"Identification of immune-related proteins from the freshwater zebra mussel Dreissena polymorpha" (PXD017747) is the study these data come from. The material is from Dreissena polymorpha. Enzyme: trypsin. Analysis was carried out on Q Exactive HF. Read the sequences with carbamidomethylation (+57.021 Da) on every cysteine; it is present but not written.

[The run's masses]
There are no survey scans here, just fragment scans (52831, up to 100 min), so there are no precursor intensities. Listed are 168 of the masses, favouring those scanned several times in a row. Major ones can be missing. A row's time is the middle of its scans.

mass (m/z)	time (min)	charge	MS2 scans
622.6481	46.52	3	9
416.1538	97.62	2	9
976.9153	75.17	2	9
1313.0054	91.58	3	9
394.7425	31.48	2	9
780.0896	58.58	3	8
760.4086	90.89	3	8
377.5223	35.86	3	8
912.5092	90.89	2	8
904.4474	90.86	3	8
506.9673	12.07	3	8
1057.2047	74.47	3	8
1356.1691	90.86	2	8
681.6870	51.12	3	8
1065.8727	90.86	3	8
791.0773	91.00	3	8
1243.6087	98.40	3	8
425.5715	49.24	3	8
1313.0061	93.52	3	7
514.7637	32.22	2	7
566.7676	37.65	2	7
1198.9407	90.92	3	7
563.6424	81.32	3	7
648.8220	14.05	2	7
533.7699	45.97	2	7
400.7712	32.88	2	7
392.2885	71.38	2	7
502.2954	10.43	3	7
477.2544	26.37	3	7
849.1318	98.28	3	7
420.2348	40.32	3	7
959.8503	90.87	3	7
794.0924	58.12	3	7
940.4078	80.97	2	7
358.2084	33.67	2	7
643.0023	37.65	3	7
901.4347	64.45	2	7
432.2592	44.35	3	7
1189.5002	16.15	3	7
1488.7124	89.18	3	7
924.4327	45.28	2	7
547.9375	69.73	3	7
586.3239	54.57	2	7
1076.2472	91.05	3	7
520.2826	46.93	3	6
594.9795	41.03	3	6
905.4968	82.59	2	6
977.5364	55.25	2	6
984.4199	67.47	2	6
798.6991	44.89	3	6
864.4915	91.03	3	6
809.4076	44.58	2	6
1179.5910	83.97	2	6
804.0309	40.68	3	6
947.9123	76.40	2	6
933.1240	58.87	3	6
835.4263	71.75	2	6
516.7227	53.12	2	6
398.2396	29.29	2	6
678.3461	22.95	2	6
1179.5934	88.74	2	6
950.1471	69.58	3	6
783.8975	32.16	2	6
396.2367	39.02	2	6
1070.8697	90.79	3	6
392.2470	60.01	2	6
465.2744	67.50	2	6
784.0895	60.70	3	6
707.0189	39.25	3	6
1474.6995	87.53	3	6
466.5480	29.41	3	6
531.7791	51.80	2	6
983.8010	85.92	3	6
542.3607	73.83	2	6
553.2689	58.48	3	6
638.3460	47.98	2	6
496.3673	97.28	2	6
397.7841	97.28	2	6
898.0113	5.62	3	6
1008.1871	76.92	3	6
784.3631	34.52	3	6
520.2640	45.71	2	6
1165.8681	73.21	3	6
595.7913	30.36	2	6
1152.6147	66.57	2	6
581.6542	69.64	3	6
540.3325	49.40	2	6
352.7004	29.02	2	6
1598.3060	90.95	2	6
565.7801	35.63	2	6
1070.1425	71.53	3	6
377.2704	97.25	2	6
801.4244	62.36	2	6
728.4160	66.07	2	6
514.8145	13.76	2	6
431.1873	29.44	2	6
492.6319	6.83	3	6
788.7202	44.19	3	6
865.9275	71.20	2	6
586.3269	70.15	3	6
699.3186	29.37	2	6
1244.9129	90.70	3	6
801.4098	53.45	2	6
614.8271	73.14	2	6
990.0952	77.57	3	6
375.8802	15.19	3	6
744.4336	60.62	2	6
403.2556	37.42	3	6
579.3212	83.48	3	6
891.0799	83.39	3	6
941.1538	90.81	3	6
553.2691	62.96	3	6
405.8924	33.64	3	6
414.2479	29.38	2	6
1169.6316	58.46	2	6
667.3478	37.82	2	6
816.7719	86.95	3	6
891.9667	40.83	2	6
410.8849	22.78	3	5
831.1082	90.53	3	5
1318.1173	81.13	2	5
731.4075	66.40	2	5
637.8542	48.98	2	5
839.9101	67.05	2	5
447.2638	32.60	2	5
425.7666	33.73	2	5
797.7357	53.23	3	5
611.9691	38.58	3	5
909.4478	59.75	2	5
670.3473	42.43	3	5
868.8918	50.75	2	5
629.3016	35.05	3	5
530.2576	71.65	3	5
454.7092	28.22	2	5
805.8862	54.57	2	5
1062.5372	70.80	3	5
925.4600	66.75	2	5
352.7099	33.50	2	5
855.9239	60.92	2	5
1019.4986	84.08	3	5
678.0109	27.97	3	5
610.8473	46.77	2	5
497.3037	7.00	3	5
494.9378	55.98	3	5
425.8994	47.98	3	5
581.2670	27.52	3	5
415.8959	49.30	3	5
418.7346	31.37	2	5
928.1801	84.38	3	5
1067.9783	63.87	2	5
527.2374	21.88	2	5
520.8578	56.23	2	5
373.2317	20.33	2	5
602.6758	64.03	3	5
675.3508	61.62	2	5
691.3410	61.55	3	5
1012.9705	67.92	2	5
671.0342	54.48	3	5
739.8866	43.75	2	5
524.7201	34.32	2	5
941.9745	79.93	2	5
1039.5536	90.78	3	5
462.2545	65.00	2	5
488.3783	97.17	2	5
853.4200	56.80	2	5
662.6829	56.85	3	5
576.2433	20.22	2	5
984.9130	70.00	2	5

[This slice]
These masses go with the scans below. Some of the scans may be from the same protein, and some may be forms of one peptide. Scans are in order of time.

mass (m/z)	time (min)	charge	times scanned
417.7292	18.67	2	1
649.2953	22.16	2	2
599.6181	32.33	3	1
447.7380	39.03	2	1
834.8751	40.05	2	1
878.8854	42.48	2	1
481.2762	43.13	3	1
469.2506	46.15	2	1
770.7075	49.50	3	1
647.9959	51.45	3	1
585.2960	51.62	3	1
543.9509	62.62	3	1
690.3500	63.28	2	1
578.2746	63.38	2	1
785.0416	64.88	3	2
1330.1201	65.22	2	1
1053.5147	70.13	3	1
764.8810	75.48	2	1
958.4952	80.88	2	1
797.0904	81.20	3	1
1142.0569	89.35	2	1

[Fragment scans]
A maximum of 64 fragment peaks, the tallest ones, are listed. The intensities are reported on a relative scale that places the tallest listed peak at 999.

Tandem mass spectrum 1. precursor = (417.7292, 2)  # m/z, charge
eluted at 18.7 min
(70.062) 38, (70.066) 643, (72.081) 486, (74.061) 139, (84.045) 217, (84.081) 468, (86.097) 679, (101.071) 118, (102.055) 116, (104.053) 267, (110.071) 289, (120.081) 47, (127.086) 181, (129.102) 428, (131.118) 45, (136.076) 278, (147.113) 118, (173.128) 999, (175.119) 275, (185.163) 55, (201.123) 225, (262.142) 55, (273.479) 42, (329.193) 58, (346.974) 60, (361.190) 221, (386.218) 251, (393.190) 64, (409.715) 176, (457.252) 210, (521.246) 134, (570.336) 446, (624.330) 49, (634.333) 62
Sequences that fit:
* TVIQAM[Oxidation]R, 98%
Marked peaks: 175.119: y1, 393.190: y3, 521.246: y4, 634.333: y5, 201.123: b2, 329.193: y3-CH4SO, 457.252: y4-CH4SO, 570.336: y5-CH4SO, 74.061: a1, 173.128: a2, 72.081: immonium V, 84.045: immonium Q-NH3, 86.097: immonium L/I, 101.071: immonium Q, 104.053: immonium M

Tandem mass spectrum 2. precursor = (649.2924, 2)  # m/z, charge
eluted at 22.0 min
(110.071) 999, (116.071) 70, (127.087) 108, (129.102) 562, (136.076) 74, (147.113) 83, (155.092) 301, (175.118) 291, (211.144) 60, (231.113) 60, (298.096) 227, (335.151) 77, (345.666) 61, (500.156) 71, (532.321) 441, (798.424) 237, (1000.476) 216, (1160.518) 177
Sequences that fit:
* HCSDHEPLFR, 99%
Marked peaks: 175.118: y1, 532.321: y4, 798.424: y6, 1000.476: y8, 1160.518: y9, 298.096: b2, 500.156: b4, 211.144: internal PL, 110.071: immonium H

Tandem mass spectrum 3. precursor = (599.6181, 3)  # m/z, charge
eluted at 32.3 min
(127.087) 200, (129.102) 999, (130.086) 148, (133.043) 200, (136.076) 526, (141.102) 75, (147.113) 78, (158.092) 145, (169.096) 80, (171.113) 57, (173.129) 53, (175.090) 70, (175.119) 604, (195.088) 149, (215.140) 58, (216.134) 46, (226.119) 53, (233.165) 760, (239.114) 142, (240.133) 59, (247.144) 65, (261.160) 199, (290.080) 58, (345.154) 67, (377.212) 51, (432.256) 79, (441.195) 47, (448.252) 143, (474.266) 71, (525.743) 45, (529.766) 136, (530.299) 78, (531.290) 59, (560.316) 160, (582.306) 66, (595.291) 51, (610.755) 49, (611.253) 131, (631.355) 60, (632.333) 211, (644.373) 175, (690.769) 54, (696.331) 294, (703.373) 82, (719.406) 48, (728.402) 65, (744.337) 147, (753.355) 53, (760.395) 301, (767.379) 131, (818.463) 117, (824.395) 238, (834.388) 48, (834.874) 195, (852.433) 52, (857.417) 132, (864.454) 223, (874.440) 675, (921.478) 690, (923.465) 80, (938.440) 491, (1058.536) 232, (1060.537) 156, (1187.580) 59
Sequences that fit:
* KYGTCEHGGYGLGLER, 99%
Marked peaks: 175.119: y1, 474.266: y4, 644.373: y6, 864.454: y8, 921.478: y9, 1058.536: y10, 1187.580: y11, 834.874: y15(2+), 158.092: y1-NH3, 744.337: y14-H2O(2+), 133.043: immonium C(cam), 136.076: immonium Y

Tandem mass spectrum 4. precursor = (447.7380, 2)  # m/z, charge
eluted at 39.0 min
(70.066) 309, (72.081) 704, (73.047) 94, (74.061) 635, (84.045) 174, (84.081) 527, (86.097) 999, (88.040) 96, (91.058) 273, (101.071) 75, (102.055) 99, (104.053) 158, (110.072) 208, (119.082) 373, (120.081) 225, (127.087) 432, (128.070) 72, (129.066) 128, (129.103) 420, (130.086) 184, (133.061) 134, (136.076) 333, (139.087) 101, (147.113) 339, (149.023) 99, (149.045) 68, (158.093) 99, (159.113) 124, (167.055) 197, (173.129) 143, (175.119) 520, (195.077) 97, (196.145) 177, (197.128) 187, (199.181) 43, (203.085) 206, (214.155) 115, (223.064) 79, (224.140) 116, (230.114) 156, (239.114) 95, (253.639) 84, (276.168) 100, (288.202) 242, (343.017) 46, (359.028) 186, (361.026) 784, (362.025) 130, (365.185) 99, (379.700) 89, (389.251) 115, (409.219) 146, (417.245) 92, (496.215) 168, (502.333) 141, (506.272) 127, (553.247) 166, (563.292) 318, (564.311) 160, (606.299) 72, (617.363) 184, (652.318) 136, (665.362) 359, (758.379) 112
Sequences that fit:
* TQTFELR, 98%
Marked peaks: 175.119: y1, 288.202: y2, 417.245: y3, 564.311: y4, 665.362: y5, 230.114: b2, 158.093: y1-NH3, 74.061: a1, 84.045: immonium E-H2O, 86.097: immonium L/I, 101.071: immonium Q, 102.055: immonium E, 120.081: immonium F

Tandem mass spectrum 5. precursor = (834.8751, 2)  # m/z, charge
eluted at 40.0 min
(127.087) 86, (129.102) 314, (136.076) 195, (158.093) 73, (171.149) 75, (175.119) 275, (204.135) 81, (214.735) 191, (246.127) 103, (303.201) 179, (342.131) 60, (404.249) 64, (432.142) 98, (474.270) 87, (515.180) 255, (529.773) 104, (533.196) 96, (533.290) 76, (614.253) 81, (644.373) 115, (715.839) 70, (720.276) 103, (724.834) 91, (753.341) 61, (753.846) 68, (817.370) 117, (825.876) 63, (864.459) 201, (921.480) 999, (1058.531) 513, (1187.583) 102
Relative to scan 3, this peptide measures about 128.10 Da lighter. Recurring here: that scan's y1, y4, y6, y8, y9, y10 and y11.
Sequences that fit:
* YGTCEHGGYGLGLER, 99%
Marked peaks: 175.119: y1, 474.270: y4, 644.373: y6, 864.459: y8, 921.480: y9, 1058.531: y10, 529.773: y10(2+), 1187.583: y11, 724.834: y13(2+), 753.341: y14(2+), 158.093: y1-NH3, 825.876: prec-H2O(2+), 136.076: immonium Y, 753.846: y14(2+)+i

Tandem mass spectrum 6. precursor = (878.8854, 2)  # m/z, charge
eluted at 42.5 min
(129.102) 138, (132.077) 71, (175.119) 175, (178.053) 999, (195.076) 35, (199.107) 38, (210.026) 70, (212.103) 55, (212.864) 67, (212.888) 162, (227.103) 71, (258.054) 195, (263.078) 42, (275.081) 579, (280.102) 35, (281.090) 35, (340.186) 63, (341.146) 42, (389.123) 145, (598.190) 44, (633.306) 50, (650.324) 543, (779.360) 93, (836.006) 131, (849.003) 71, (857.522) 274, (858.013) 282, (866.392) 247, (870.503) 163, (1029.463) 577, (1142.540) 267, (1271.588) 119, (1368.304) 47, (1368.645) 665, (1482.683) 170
Sequences that fit:
* NCNPEIYSEPAGYSR, 99%
Marked peaks: 175.119: y1, 650.324: y6, 779.360: y7, 866.392: y8, 1029.463: y9, 1142.540: y10, 1271.588: y11, 1368.645: y12, 1482.683: y13, 275.081: b2, 389.123: b3, 633.306: y6-NH3, 258.054: b2-NH3, 598.190: b5-NH3, 199.107: internal PE-CO, 212.103: internal NP, 227.103: internal PE, 340.186: internal PEI, 341.146: internal NPE

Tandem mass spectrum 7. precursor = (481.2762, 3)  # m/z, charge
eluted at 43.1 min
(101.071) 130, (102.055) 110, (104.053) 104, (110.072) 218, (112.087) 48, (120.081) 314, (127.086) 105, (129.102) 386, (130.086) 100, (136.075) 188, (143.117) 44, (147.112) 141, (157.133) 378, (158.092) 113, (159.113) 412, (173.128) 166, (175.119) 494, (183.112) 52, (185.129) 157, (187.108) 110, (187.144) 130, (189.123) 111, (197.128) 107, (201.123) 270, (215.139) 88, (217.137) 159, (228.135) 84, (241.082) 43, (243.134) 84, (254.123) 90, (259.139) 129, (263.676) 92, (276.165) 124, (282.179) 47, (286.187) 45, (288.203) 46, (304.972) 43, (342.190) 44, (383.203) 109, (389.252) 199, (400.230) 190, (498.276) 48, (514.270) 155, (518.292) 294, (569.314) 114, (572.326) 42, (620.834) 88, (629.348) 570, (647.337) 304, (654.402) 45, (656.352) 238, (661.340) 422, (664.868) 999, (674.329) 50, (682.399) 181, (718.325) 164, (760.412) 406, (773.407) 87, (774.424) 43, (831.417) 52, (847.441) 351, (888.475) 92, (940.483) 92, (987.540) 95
Sequences that fit:
* LANRVQLEELTR, 99%
Marked peaks: 175.119: y1, 276.165: y2, 389.252: y3, 518.292: y4, 647.337: y5, 760.412: y6, 888.475: y7, 987.540: y8, 572.326: y9(2+), 629.348: y10(2+), 664.868: y11(2+), 185.129: b2, 228.135: b4(2+), 682.399: b6, 158.092: y1-NH3, 259.139: y2-NH3, 620.834: y10-NH3(2+), 656.352: y11-NH3(2+), 157.133: a2, 654.402: a6, 187.144: internal LT-CO, 197.128: internal LT-H2O, 215.139: internal LT, 243.134: internal LE, 342.190: internal ANR, 498.276: internal NRVQ, 101.071: immonium Q, 102.055: immonium E, 112.087: immonium R-NH3

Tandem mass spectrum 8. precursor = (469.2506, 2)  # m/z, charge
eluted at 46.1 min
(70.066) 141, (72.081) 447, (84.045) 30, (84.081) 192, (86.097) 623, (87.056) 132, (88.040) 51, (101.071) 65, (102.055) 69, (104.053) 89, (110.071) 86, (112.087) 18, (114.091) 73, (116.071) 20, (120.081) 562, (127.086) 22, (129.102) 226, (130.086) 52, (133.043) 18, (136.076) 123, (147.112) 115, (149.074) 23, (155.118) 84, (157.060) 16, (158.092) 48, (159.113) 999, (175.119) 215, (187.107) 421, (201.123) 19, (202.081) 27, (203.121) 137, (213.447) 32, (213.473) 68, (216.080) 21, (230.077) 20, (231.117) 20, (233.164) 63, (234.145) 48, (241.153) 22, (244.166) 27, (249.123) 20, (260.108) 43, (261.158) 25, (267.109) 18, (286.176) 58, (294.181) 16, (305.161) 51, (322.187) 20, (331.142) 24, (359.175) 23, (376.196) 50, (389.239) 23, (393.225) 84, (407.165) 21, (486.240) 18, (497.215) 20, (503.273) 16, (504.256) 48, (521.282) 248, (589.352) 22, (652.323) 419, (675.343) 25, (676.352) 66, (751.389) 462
Sequences that fit:
* SVVMQAFR, 99%
Marked peaks: 175.119: y1, 322.187: y2, 393.225: y3, 521.282: y4, 652.323: y5, 751.389: y6, 376.196: y6(2+), 187.107: b2, 286.176: b3, 158.092: y1-NH3, 305.161: y2-NH3, 503.273: y4-H2O, 504.256: y4-NH3, 159.113: a2, 203.121: internal VM-CO, 231.117: internal VM, 260.108: internal MQ, 331.142: internal MQA, 359.175: internal VMQ, 72.081: immonium V, 84.045: immonium Q-NH3, 101.071: immonium Q, 104.053: immonium M, 112.087: immonium R-NH3, 120.081: immonium F

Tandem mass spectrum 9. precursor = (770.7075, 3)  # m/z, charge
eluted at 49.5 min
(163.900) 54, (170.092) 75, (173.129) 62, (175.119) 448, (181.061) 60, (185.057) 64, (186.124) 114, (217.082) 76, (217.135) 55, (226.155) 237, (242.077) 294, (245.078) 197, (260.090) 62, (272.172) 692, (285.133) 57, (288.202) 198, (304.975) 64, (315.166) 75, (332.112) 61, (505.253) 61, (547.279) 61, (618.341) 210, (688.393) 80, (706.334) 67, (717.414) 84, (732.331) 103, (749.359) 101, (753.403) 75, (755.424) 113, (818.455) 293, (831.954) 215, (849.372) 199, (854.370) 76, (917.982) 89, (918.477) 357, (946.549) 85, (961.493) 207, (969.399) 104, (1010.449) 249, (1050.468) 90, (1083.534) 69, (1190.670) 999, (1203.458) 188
Sequences that fit:
* GSDESGDGTEGKPFKTVIQAMR, 99%
Marked peaks: 175.119: y1, 505.253: y4, 618.341: y5, 717.414: y6, 818.455: y7, 946.549: y8, 1190.670: y10, 688.393: y12(2+), 831.954: y15(2+), 917.982: y17(2+), 961.493: y18(2+), 1083.534: y20(2+), 260.090: b3, 242.077: b3-H2O, 186.124: internal GK, 217.082: internal ES, 226.155: internal KP, 245.078: internal DE, 315.166: internal EGK, 332.112: internal SDE

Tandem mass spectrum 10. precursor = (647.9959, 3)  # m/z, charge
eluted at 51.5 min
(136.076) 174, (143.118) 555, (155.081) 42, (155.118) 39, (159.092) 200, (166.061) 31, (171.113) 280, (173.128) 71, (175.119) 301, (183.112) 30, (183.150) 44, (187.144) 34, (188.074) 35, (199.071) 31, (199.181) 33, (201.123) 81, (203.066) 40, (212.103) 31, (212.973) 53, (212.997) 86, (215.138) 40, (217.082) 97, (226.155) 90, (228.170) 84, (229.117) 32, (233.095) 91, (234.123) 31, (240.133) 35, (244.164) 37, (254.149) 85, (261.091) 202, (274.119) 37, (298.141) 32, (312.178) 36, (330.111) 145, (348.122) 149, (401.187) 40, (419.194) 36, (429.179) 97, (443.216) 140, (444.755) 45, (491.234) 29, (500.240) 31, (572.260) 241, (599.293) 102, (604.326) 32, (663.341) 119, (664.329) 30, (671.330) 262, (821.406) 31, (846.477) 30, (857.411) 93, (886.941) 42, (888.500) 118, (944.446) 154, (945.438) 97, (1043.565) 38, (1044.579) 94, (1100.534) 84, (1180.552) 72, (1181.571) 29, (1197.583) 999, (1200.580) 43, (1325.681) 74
Sequences that fit:
* AVMESVKPGVSWVEMHR, 99%
Marked peaks: 175.119: y1, 312.178: y2, 443.216: y3, 572.260: y4, 671.330: y5, 857.411: y6, 944.446: y7, 1100.534: y9, 1197.583: y10, 599.293: y10(2+), 1325.681: y11, 663.341: y11(2+), 171.113: b2, 1180.552: y10-NH3, 143.118: a2, 155.081: internal PG, 199.071: internal ES-H2O, 201.123: internal VE-CO, 217.082: internal ES, 226.155: internal KP, 228.170: internal VK, 229.117: internal VE, 233.095: internal ME-CO, 254.149: internal PGV, 261.091: internal ME, 274.119: internal SW, 330.111: internal MES-H2O, 348.122: internal MES, 159.092: immonium W

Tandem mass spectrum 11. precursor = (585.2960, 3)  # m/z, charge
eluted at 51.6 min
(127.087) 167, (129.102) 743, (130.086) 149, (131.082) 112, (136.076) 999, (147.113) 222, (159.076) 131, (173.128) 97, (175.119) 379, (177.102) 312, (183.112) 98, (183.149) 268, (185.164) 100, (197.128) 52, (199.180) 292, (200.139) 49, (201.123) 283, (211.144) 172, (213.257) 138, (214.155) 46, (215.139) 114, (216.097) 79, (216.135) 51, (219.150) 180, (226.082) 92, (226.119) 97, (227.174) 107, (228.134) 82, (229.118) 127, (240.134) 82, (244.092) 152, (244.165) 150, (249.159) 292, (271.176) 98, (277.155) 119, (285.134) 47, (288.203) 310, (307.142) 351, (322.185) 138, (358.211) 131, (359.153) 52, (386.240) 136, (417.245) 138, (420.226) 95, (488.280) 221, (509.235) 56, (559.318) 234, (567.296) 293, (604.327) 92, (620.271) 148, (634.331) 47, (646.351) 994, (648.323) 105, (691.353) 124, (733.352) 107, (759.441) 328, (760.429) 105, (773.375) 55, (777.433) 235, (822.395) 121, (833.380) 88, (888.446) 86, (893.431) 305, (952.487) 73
Sequences that fit:
* KM[Oxidation]TDQINEPIFLCK picked at isotope +1, 90%
Marked peaks: 147.113: y1, 307.142: y2, 420.226: y3, 567.296: y4, 777.433: y6, 620.271: b5, 733.352: b6, 129.102: y1-H2O, 130.086: y1-NH3

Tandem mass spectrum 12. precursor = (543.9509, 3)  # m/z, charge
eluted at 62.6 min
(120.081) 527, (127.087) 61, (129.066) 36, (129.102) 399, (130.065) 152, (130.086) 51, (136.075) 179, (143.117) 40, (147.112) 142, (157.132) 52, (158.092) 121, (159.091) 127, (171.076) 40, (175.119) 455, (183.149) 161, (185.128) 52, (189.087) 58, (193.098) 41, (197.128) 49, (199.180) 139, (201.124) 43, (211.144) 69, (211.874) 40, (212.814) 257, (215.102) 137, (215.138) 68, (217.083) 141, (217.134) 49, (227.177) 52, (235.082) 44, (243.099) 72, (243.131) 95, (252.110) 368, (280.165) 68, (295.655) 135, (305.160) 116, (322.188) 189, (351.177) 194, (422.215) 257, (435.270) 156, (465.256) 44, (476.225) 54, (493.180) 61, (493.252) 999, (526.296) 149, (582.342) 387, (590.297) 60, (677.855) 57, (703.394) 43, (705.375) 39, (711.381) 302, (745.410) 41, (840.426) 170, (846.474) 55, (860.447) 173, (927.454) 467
Sequences that fit:
* NHVAAPISEEFIFR, 99%
Marked peaks: 175.119: y1, 322.188: y2, 435.270: y3, 582.342: y4, 711.381: y5, 840.426: y6, 927.454: y7, 252.110: b2, 351.177: b3, 422.215: b4, 493.252: b5, 590.297: b6, 295.655: b6(2+), 703.394: b7, 158.092: y1-NH3, 305.160: y2-NH3, 235.082: b2-NH3, 476.225: b5-NH3, 465.256: a5, 183.149: internal PI-CO, 189.087: internal SE-CO, 201.124: internal IS, 211.144: internal PI, 217.083: internal SE, 120.081: immonium F

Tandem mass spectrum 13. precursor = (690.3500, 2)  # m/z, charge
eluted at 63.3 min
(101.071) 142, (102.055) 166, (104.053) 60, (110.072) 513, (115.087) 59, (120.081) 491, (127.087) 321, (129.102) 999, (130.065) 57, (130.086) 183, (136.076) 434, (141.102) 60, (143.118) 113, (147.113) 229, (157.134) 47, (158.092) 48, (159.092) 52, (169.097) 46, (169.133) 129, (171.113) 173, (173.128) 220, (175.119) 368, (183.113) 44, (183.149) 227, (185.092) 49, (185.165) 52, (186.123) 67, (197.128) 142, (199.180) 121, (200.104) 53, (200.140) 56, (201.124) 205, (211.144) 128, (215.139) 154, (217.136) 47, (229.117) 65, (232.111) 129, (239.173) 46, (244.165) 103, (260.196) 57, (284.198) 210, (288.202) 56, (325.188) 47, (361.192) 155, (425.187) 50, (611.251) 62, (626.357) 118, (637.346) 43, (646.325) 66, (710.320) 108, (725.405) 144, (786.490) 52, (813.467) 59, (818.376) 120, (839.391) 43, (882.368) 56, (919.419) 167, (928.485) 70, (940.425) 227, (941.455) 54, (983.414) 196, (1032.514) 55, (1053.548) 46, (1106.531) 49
Sequences that fit:
* LGLLTGDVGEMM[Oxidation]K, 55%
* LGLLTGDVGEM[Oxidation]MK, 45%
Marked peaks (first sequence): 147.113: y1, 425.187: y3, 611.251: y5, 710.320: y6, 882.368: y8, 983.414: y9, 171.113: b2, 284.198: b3, 129.102: y1-H2O, 130.086: y1-NH3, 361.192: y3-CH4SO, 646.325: y6-CH4SO, 919.419: y9-CH4SO, 143.118: a2, 102.055: immonium E, 104.053: immonium M

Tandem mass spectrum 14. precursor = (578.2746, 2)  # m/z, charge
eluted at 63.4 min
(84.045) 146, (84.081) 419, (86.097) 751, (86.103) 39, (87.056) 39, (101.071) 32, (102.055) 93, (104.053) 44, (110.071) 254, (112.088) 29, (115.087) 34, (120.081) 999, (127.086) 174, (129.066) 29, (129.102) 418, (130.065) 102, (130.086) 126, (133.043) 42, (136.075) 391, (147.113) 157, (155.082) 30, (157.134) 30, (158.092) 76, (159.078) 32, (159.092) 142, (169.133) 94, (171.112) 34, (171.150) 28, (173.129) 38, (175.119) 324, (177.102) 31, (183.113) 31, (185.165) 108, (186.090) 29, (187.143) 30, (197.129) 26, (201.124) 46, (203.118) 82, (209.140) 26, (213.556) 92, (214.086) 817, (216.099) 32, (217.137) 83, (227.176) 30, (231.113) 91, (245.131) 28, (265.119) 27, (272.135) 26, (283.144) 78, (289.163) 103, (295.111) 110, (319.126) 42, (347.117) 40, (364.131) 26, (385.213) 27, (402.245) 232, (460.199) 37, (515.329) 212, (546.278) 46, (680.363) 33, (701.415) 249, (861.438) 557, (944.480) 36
Sequences that fit:
* FM[Oxidation]CWILNR, 99%
Marked peaks: 175.119: y1, 289.163: y2, 402.245: y3, 515.329: y4, 701.415: y5, 861.438: y6, 295.111: b2, 158.092: y1-NH3, 272.135: y2-NH3, 944.480: y7-CH4SO, 231.113: b2-CH4SO, 546.278: prec-CH4SO(2+), 227.176: internal IL, 347.117: internal CW, 460.199: internal CWI, 86.097: immonium L/I, 87.056: immonium N, 104.053: immonium M, 112.088: immonium R-NH3, 120.081: immonium F, 133.043: immonium C(cam), 159.092: immonium W

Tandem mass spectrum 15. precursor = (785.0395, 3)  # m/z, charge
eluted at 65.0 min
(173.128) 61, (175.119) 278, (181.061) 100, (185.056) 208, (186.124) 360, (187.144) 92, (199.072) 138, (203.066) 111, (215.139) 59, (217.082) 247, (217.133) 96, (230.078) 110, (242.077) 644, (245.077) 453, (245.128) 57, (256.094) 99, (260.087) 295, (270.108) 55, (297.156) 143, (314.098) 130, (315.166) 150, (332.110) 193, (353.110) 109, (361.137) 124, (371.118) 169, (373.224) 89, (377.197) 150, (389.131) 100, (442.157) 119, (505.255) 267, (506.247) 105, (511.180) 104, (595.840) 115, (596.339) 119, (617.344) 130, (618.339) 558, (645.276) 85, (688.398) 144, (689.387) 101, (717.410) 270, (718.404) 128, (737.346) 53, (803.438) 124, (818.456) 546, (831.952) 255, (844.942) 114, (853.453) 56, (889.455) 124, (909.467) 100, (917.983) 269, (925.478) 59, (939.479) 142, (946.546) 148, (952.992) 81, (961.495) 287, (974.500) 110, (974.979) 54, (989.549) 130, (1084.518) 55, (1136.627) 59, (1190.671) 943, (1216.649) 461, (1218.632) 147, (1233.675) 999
Sequences that fit: not identified

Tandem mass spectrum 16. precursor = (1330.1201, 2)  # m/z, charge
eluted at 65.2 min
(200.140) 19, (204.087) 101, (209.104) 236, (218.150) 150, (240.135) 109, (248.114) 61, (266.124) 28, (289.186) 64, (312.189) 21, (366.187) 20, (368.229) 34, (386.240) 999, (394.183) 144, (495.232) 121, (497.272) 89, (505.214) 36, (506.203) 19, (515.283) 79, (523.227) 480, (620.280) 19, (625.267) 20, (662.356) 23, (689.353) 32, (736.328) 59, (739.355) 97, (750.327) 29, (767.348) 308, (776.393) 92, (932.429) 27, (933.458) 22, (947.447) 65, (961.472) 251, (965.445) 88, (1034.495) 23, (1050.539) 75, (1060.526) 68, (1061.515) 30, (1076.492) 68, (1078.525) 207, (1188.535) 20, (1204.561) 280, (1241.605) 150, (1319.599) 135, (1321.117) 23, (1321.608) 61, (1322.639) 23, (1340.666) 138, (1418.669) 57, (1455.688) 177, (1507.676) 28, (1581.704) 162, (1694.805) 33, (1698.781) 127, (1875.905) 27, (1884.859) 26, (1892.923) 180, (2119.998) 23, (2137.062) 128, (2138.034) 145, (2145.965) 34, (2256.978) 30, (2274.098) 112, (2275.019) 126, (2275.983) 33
Sequences that fit:
* HAGQEPFPTIYVDGADGQNFEPAAK, 99%
Marked peaks: 218.150: y2, 289.186: y3, 386.240: y4, 515.283: y5, 662.356: y6, 776.393: y7, 961.472: y9, 1076.492: y10, 1204.561: y12, 1319.599: y13, 1418.669: y14, 1581.704: y15, 1694.805: y16, 1892.923: y18, 209.104: b2, 266.124: b3, 394.183: b4, 523.227: b5, 620.280: b6, 767.348: b7, 965.445: b9, 1078.525: b10, 1241.605: b11, 1340.666: b12, 1455.688: b13, 1698.781: b16, 200.140: y2-H2O, 368.229: y4-H2O, 497.272: y5-H2O, 1875.905: y18-NH3, 2119.998: y20-NH3, 248.114: b3-H2O, 505.214: b5-H2O, 506.203: b5-NH3, 750.327: b7-NH3, 947.447: b9-H2O, 1060.526: b10-H2O, 1061.515: b10-NH3, 1322.639: b12-H2O, 2256.978: b21-NH3, 366.187: a4, 495.232: a5, 739.355: a7, 1050.539: a10, 1321.117: prec-H2O(2+), 1321.608: prec-NH3(2+), 240.135: internal PAA, 689.353: internal PTIYVD

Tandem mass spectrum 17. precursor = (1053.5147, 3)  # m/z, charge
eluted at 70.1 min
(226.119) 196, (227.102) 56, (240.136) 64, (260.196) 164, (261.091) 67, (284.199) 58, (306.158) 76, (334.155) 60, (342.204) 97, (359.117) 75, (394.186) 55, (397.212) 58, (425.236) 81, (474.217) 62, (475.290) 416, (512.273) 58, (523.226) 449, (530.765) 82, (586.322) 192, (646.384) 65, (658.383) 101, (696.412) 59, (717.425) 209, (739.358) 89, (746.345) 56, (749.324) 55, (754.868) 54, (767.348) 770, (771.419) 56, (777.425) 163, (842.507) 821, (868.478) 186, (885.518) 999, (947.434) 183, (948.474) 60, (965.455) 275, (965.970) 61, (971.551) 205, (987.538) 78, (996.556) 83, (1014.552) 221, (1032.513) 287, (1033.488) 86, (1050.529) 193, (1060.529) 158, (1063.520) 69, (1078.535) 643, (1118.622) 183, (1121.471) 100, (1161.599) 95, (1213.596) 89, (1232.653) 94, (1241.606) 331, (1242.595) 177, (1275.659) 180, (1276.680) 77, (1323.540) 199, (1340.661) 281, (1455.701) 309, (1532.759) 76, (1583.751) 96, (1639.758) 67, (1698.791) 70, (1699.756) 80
Relative to scan 16, the neutral mass is about 499.30 Da heavier. Shared peaks include scan 16's b5, b7, b9, b10, b11, b12, b13 and b16. Moved by the same mass: scan 16's y4 to 885.518 (y8 here).
Sequences that fit:
* HAGQEPFPTIYVDGADGQNFEPAAK[Carbamyl]SQLK, 90%
Marked peaks: 260.196: y2, 475.290: y4, 646.384: y5, 717.425: y6, 885.518: y8, 1014.552: y9, 1275.659: y11, 394.186: b4, 523.226: b5, 767.348: b7, 965.455: b9, 1078.535: b10, 1241.606: b11, 1340.661: b12, 1455.701: b13, 1583.751: b15, 1698.791: b16, 868.478: y8-NH3, 996.556: y9-H2O, 749.324: b7-H2O, 947.434: b9-H2O, 474.217: b9-H2O(2+), 1060.529: b10-H2O, 530.765: b10-H2O(2+), 739.358: a7, 1213.596: a11, 227.102: internal EP, 240.136: internal PAA, 359.117: internal DGAD

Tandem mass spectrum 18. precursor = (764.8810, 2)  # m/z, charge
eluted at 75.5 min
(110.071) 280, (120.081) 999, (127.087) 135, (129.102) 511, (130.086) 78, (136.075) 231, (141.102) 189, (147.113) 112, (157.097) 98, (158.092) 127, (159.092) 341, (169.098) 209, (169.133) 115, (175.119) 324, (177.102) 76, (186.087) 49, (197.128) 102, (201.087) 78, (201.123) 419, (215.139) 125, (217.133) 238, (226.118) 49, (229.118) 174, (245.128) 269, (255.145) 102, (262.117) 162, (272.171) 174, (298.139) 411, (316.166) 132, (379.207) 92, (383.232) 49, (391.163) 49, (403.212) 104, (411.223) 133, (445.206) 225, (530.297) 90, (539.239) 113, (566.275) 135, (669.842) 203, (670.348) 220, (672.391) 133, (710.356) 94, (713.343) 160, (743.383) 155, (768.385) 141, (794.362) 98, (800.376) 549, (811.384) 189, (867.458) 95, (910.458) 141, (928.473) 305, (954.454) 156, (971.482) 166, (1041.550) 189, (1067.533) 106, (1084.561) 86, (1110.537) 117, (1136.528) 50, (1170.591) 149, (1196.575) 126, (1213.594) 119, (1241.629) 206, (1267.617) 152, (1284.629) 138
Sequences that fit:
* FPAEIK[Carbamyl]SFYMPR, 90%
Marked peaks: 175.119: y1, 272.171: y2, 403.212: y3, 566.275: y4, 713.343: y5, 800.376: y6, 971.482: y7, 1084.561: y8, 1213.594: y9, 1284.629: y10, 245.128: b2, 316.166: b3, 445.206: b4, 158.092: y1-NH3, 255.145: y2-NH3, 954.454: y7-NH3, 1067.533: y8-NH3, 1196.575: y9-NH3, 1267.617: y10-NH3, 217.133: a2, 141.102: internal PA-CO, 169.098: internal PA, 201.087: internal AE, 298.139: internal PAE, 411.223: internal PAEI, 120.081: immonium F, 136.075: immonium Y

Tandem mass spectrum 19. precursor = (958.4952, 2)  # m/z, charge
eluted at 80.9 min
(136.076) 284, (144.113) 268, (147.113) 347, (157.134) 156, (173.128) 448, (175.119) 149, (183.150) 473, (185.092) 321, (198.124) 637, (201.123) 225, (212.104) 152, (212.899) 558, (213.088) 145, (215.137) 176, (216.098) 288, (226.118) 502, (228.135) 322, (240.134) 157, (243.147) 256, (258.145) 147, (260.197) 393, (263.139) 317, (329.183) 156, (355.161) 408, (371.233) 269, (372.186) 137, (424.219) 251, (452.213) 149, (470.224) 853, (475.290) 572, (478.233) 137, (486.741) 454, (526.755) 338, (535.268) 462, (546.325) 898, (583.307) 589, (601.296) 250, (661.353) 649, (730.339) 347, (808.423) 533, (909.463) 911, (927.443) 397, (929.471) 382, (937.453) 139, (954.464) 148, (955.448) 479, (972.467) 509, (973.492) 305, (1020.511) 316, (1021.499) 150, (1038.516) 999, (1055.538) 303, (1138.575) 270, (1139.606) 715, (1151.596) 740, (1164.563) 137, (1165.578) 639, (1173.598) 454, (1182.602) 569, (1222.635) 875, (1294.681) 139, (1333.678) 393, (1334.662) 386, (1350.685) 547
Sequences that fit: none found

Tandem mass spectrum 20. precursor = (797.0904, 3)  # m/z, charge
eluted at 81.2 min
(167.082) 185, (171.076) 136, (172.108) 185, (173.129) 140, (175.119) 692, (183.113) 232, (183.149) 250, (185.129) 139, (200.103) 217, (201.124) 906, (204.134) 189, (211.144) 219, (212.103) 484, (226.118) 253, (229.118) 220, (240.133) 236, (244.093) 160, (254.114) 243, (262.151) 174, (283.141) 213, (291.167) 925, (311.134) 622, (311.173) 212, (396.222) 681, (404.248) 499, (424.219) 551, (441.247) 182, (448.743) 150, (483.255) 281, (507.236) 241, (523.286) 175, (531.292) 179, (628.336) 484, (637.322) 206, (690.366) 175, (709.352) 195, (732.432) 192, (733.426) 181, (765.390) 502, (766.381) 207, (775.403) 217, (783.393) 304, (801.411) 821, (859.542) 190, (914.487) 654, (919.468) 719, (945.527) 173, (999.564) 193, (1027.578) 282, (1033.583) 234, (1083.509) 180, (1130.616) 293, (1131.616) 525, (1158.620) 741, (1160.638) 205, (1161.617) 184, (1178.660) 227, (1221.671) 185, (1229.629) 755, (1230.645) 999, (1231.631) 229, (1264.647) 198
Sequences that fit:
* RLTESVDLLMPNVGEIIGGSMR picked at isotope +2, 90%
Marked peaks: 175.119: y1, 507.236: y5, 919.468: y9, 1229.629: y12, 801.411: b7, 914.487: b8, 1027.578: b9, 1158.620: b10, 628.336: b11(2+), 483.255: b4-NH3, 783.393: b7-H2O, 448.743: b8-H2O(2+), 311.173: internal PNV

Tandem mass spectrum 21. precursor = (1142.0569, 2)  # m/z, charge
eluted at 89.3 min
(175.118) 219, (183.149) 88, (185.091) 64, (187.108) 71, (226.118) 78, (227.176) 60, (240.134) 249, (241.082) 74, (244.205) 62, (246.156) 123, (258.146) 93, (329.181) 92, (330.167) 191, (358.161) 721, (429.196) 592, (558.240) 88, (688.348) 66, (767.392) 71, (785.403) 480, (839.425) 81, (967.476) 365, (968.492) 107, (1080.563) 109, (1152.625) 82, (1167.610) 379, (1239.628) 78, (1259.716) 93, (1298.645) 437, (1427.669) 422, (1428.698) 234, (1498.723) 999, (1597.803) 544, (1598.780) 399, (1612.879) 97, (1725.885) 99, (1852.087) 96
Sequences that fit:
* [Acetyl]-TDVAEKVAEMSLGALYTSEAR, 90%
Marked peaks: 175.118: y1, 246.156: y2, 839.425: y7, 967.476: y9, 1080.563: y10, 1167.610: y11, 1298.645: y12, 1427.669: y13, 1498.723: y14, 1597.803: y15, 1725.885: y16, 358.161: b3, 429.196: b4, 558.240: b5, 785.403: b7, 241.082: b2-H2O, 767.392: b7-H2O, 330.167: a3, 240.134: internal EK-H2O, 258.146: internal EK, 329.181: internal AEK

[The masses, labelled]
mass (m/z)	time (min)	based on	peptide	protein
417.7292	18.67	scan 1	TVIQAM[Oxidation]R	Asparagine--tRNA ligase, cytoplasmic (A0A9D4QSH3)
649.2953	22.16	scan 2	HCSDHEPLFR	Xaa-Pro dipeptidase (A0A9D4IG83)
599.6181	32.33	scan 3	KYGTCEHGGYGLGLER	Asparagine--tRNA ligase, cytoplasmic (A0A9D4QSH3)
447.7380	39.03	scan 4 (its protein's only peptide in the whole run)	TQTFELR	K Homology domain-containing protein (A0A9D4E5M6) (rests on one peptide)
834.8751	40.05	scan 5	YGTCEHGGYGLGLER	Asparagine--tRNA ligase, cytoplasmic (A0A9D4QSH3)
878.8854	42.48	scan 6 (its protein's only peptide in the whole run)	NCNPEIYSEPAGYSR	LRAT domain-containing protein (A0A9D4DVQ5) (rests on one peptide)
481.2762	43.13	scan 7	LANRVQLEELTR	Xaa-Pro dipeptidase (A0A9D4IG83)
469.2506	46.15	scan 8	SVVMQAFR	Asparagine--tRNA ligase, cytoplasmic (A0A9D4QSH3)
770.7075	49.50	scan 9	GSDESGDGTEGKPFKTVIQAMR	Asparagine--tRNA ligase, cytoplasmic (A0A9D4QSH3)
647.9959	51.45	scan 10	AVMESVKPGVSWVEMHR	Xaa-Pro dipeptidase (A0A9D4IG83)
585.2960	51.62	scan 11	KM[Oxidation]TDQINEPIFLCK picked at isotope +1	Asparagine--tRNA ligase, cytoplasmic (A0A9D4QSH3)
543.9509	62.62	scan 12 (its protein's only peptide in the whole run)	NHVAAPISEEFIFR	CAAX prenyl protease 2 (A0A9D4R909) (rests on one peptide)
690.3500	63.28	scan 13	LGLLTGDVGEMM[Oxidation]K (site uncertain)	Xaa-Pro dipeptidase (A0A9D4IG83)
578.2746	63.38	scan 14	FM[Oxidation]CWILNR	Asparagine--tRNA ligase, cytoplasmic (A0A9D4QSH3)
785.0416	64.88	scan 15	unassigned	-
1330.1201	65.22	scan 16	HAGQEPFPTIYVDGADGQNFEPAAK	Asparagine--tRNA ligase, cytoplasmic (A0A9D4QSH3)
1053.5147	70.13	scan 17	HAGQEPFPTIYVDGADGQNFEPAAK[Carbamyl]SQLK	Asparagine--tRNA ligase, cytoplasmic (A0A9D4QSH3)
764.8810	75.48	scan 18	FPAEIK[Carbamyl]SFYMPR	Asparagine--tRNA ligase, cytoplasmic (A0A9D4QSH3)
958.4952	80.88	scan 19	unassigned	-
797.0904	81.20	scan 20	RLTESVDLLMPNVGEIIGGSMR picked at isotope +2	Asparagine--tRNA ligase, cytoplasmic (A0A9D4QSH3)
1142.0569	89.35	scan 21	[Acetyl]-TDVAEKVAEMSLGALYTSEAR	Asparagine--tRNA ligase, cytoplasmic (A0A9D4QSH3)

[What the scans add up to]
- Scans 1, 3, 5, 8, 9, 11, 14, 16, 17, 18, 20 and 21: 12 peptides of Asparagine--tRNA ligase, cytoplasmic (DPMN_115453, A0A9D4QSH3). These scans cover residues 2-73, 259-266, 435-460, 466-487 and 516-539 of its 557 residues.
- Scans 2, 7, 10 and 13: 4 peptides of Xaa-Pro dipeptidase (DPMN_175637, A0A9D4IG83). These scans cover residues 58-67 and 316-357 of its 500 residues.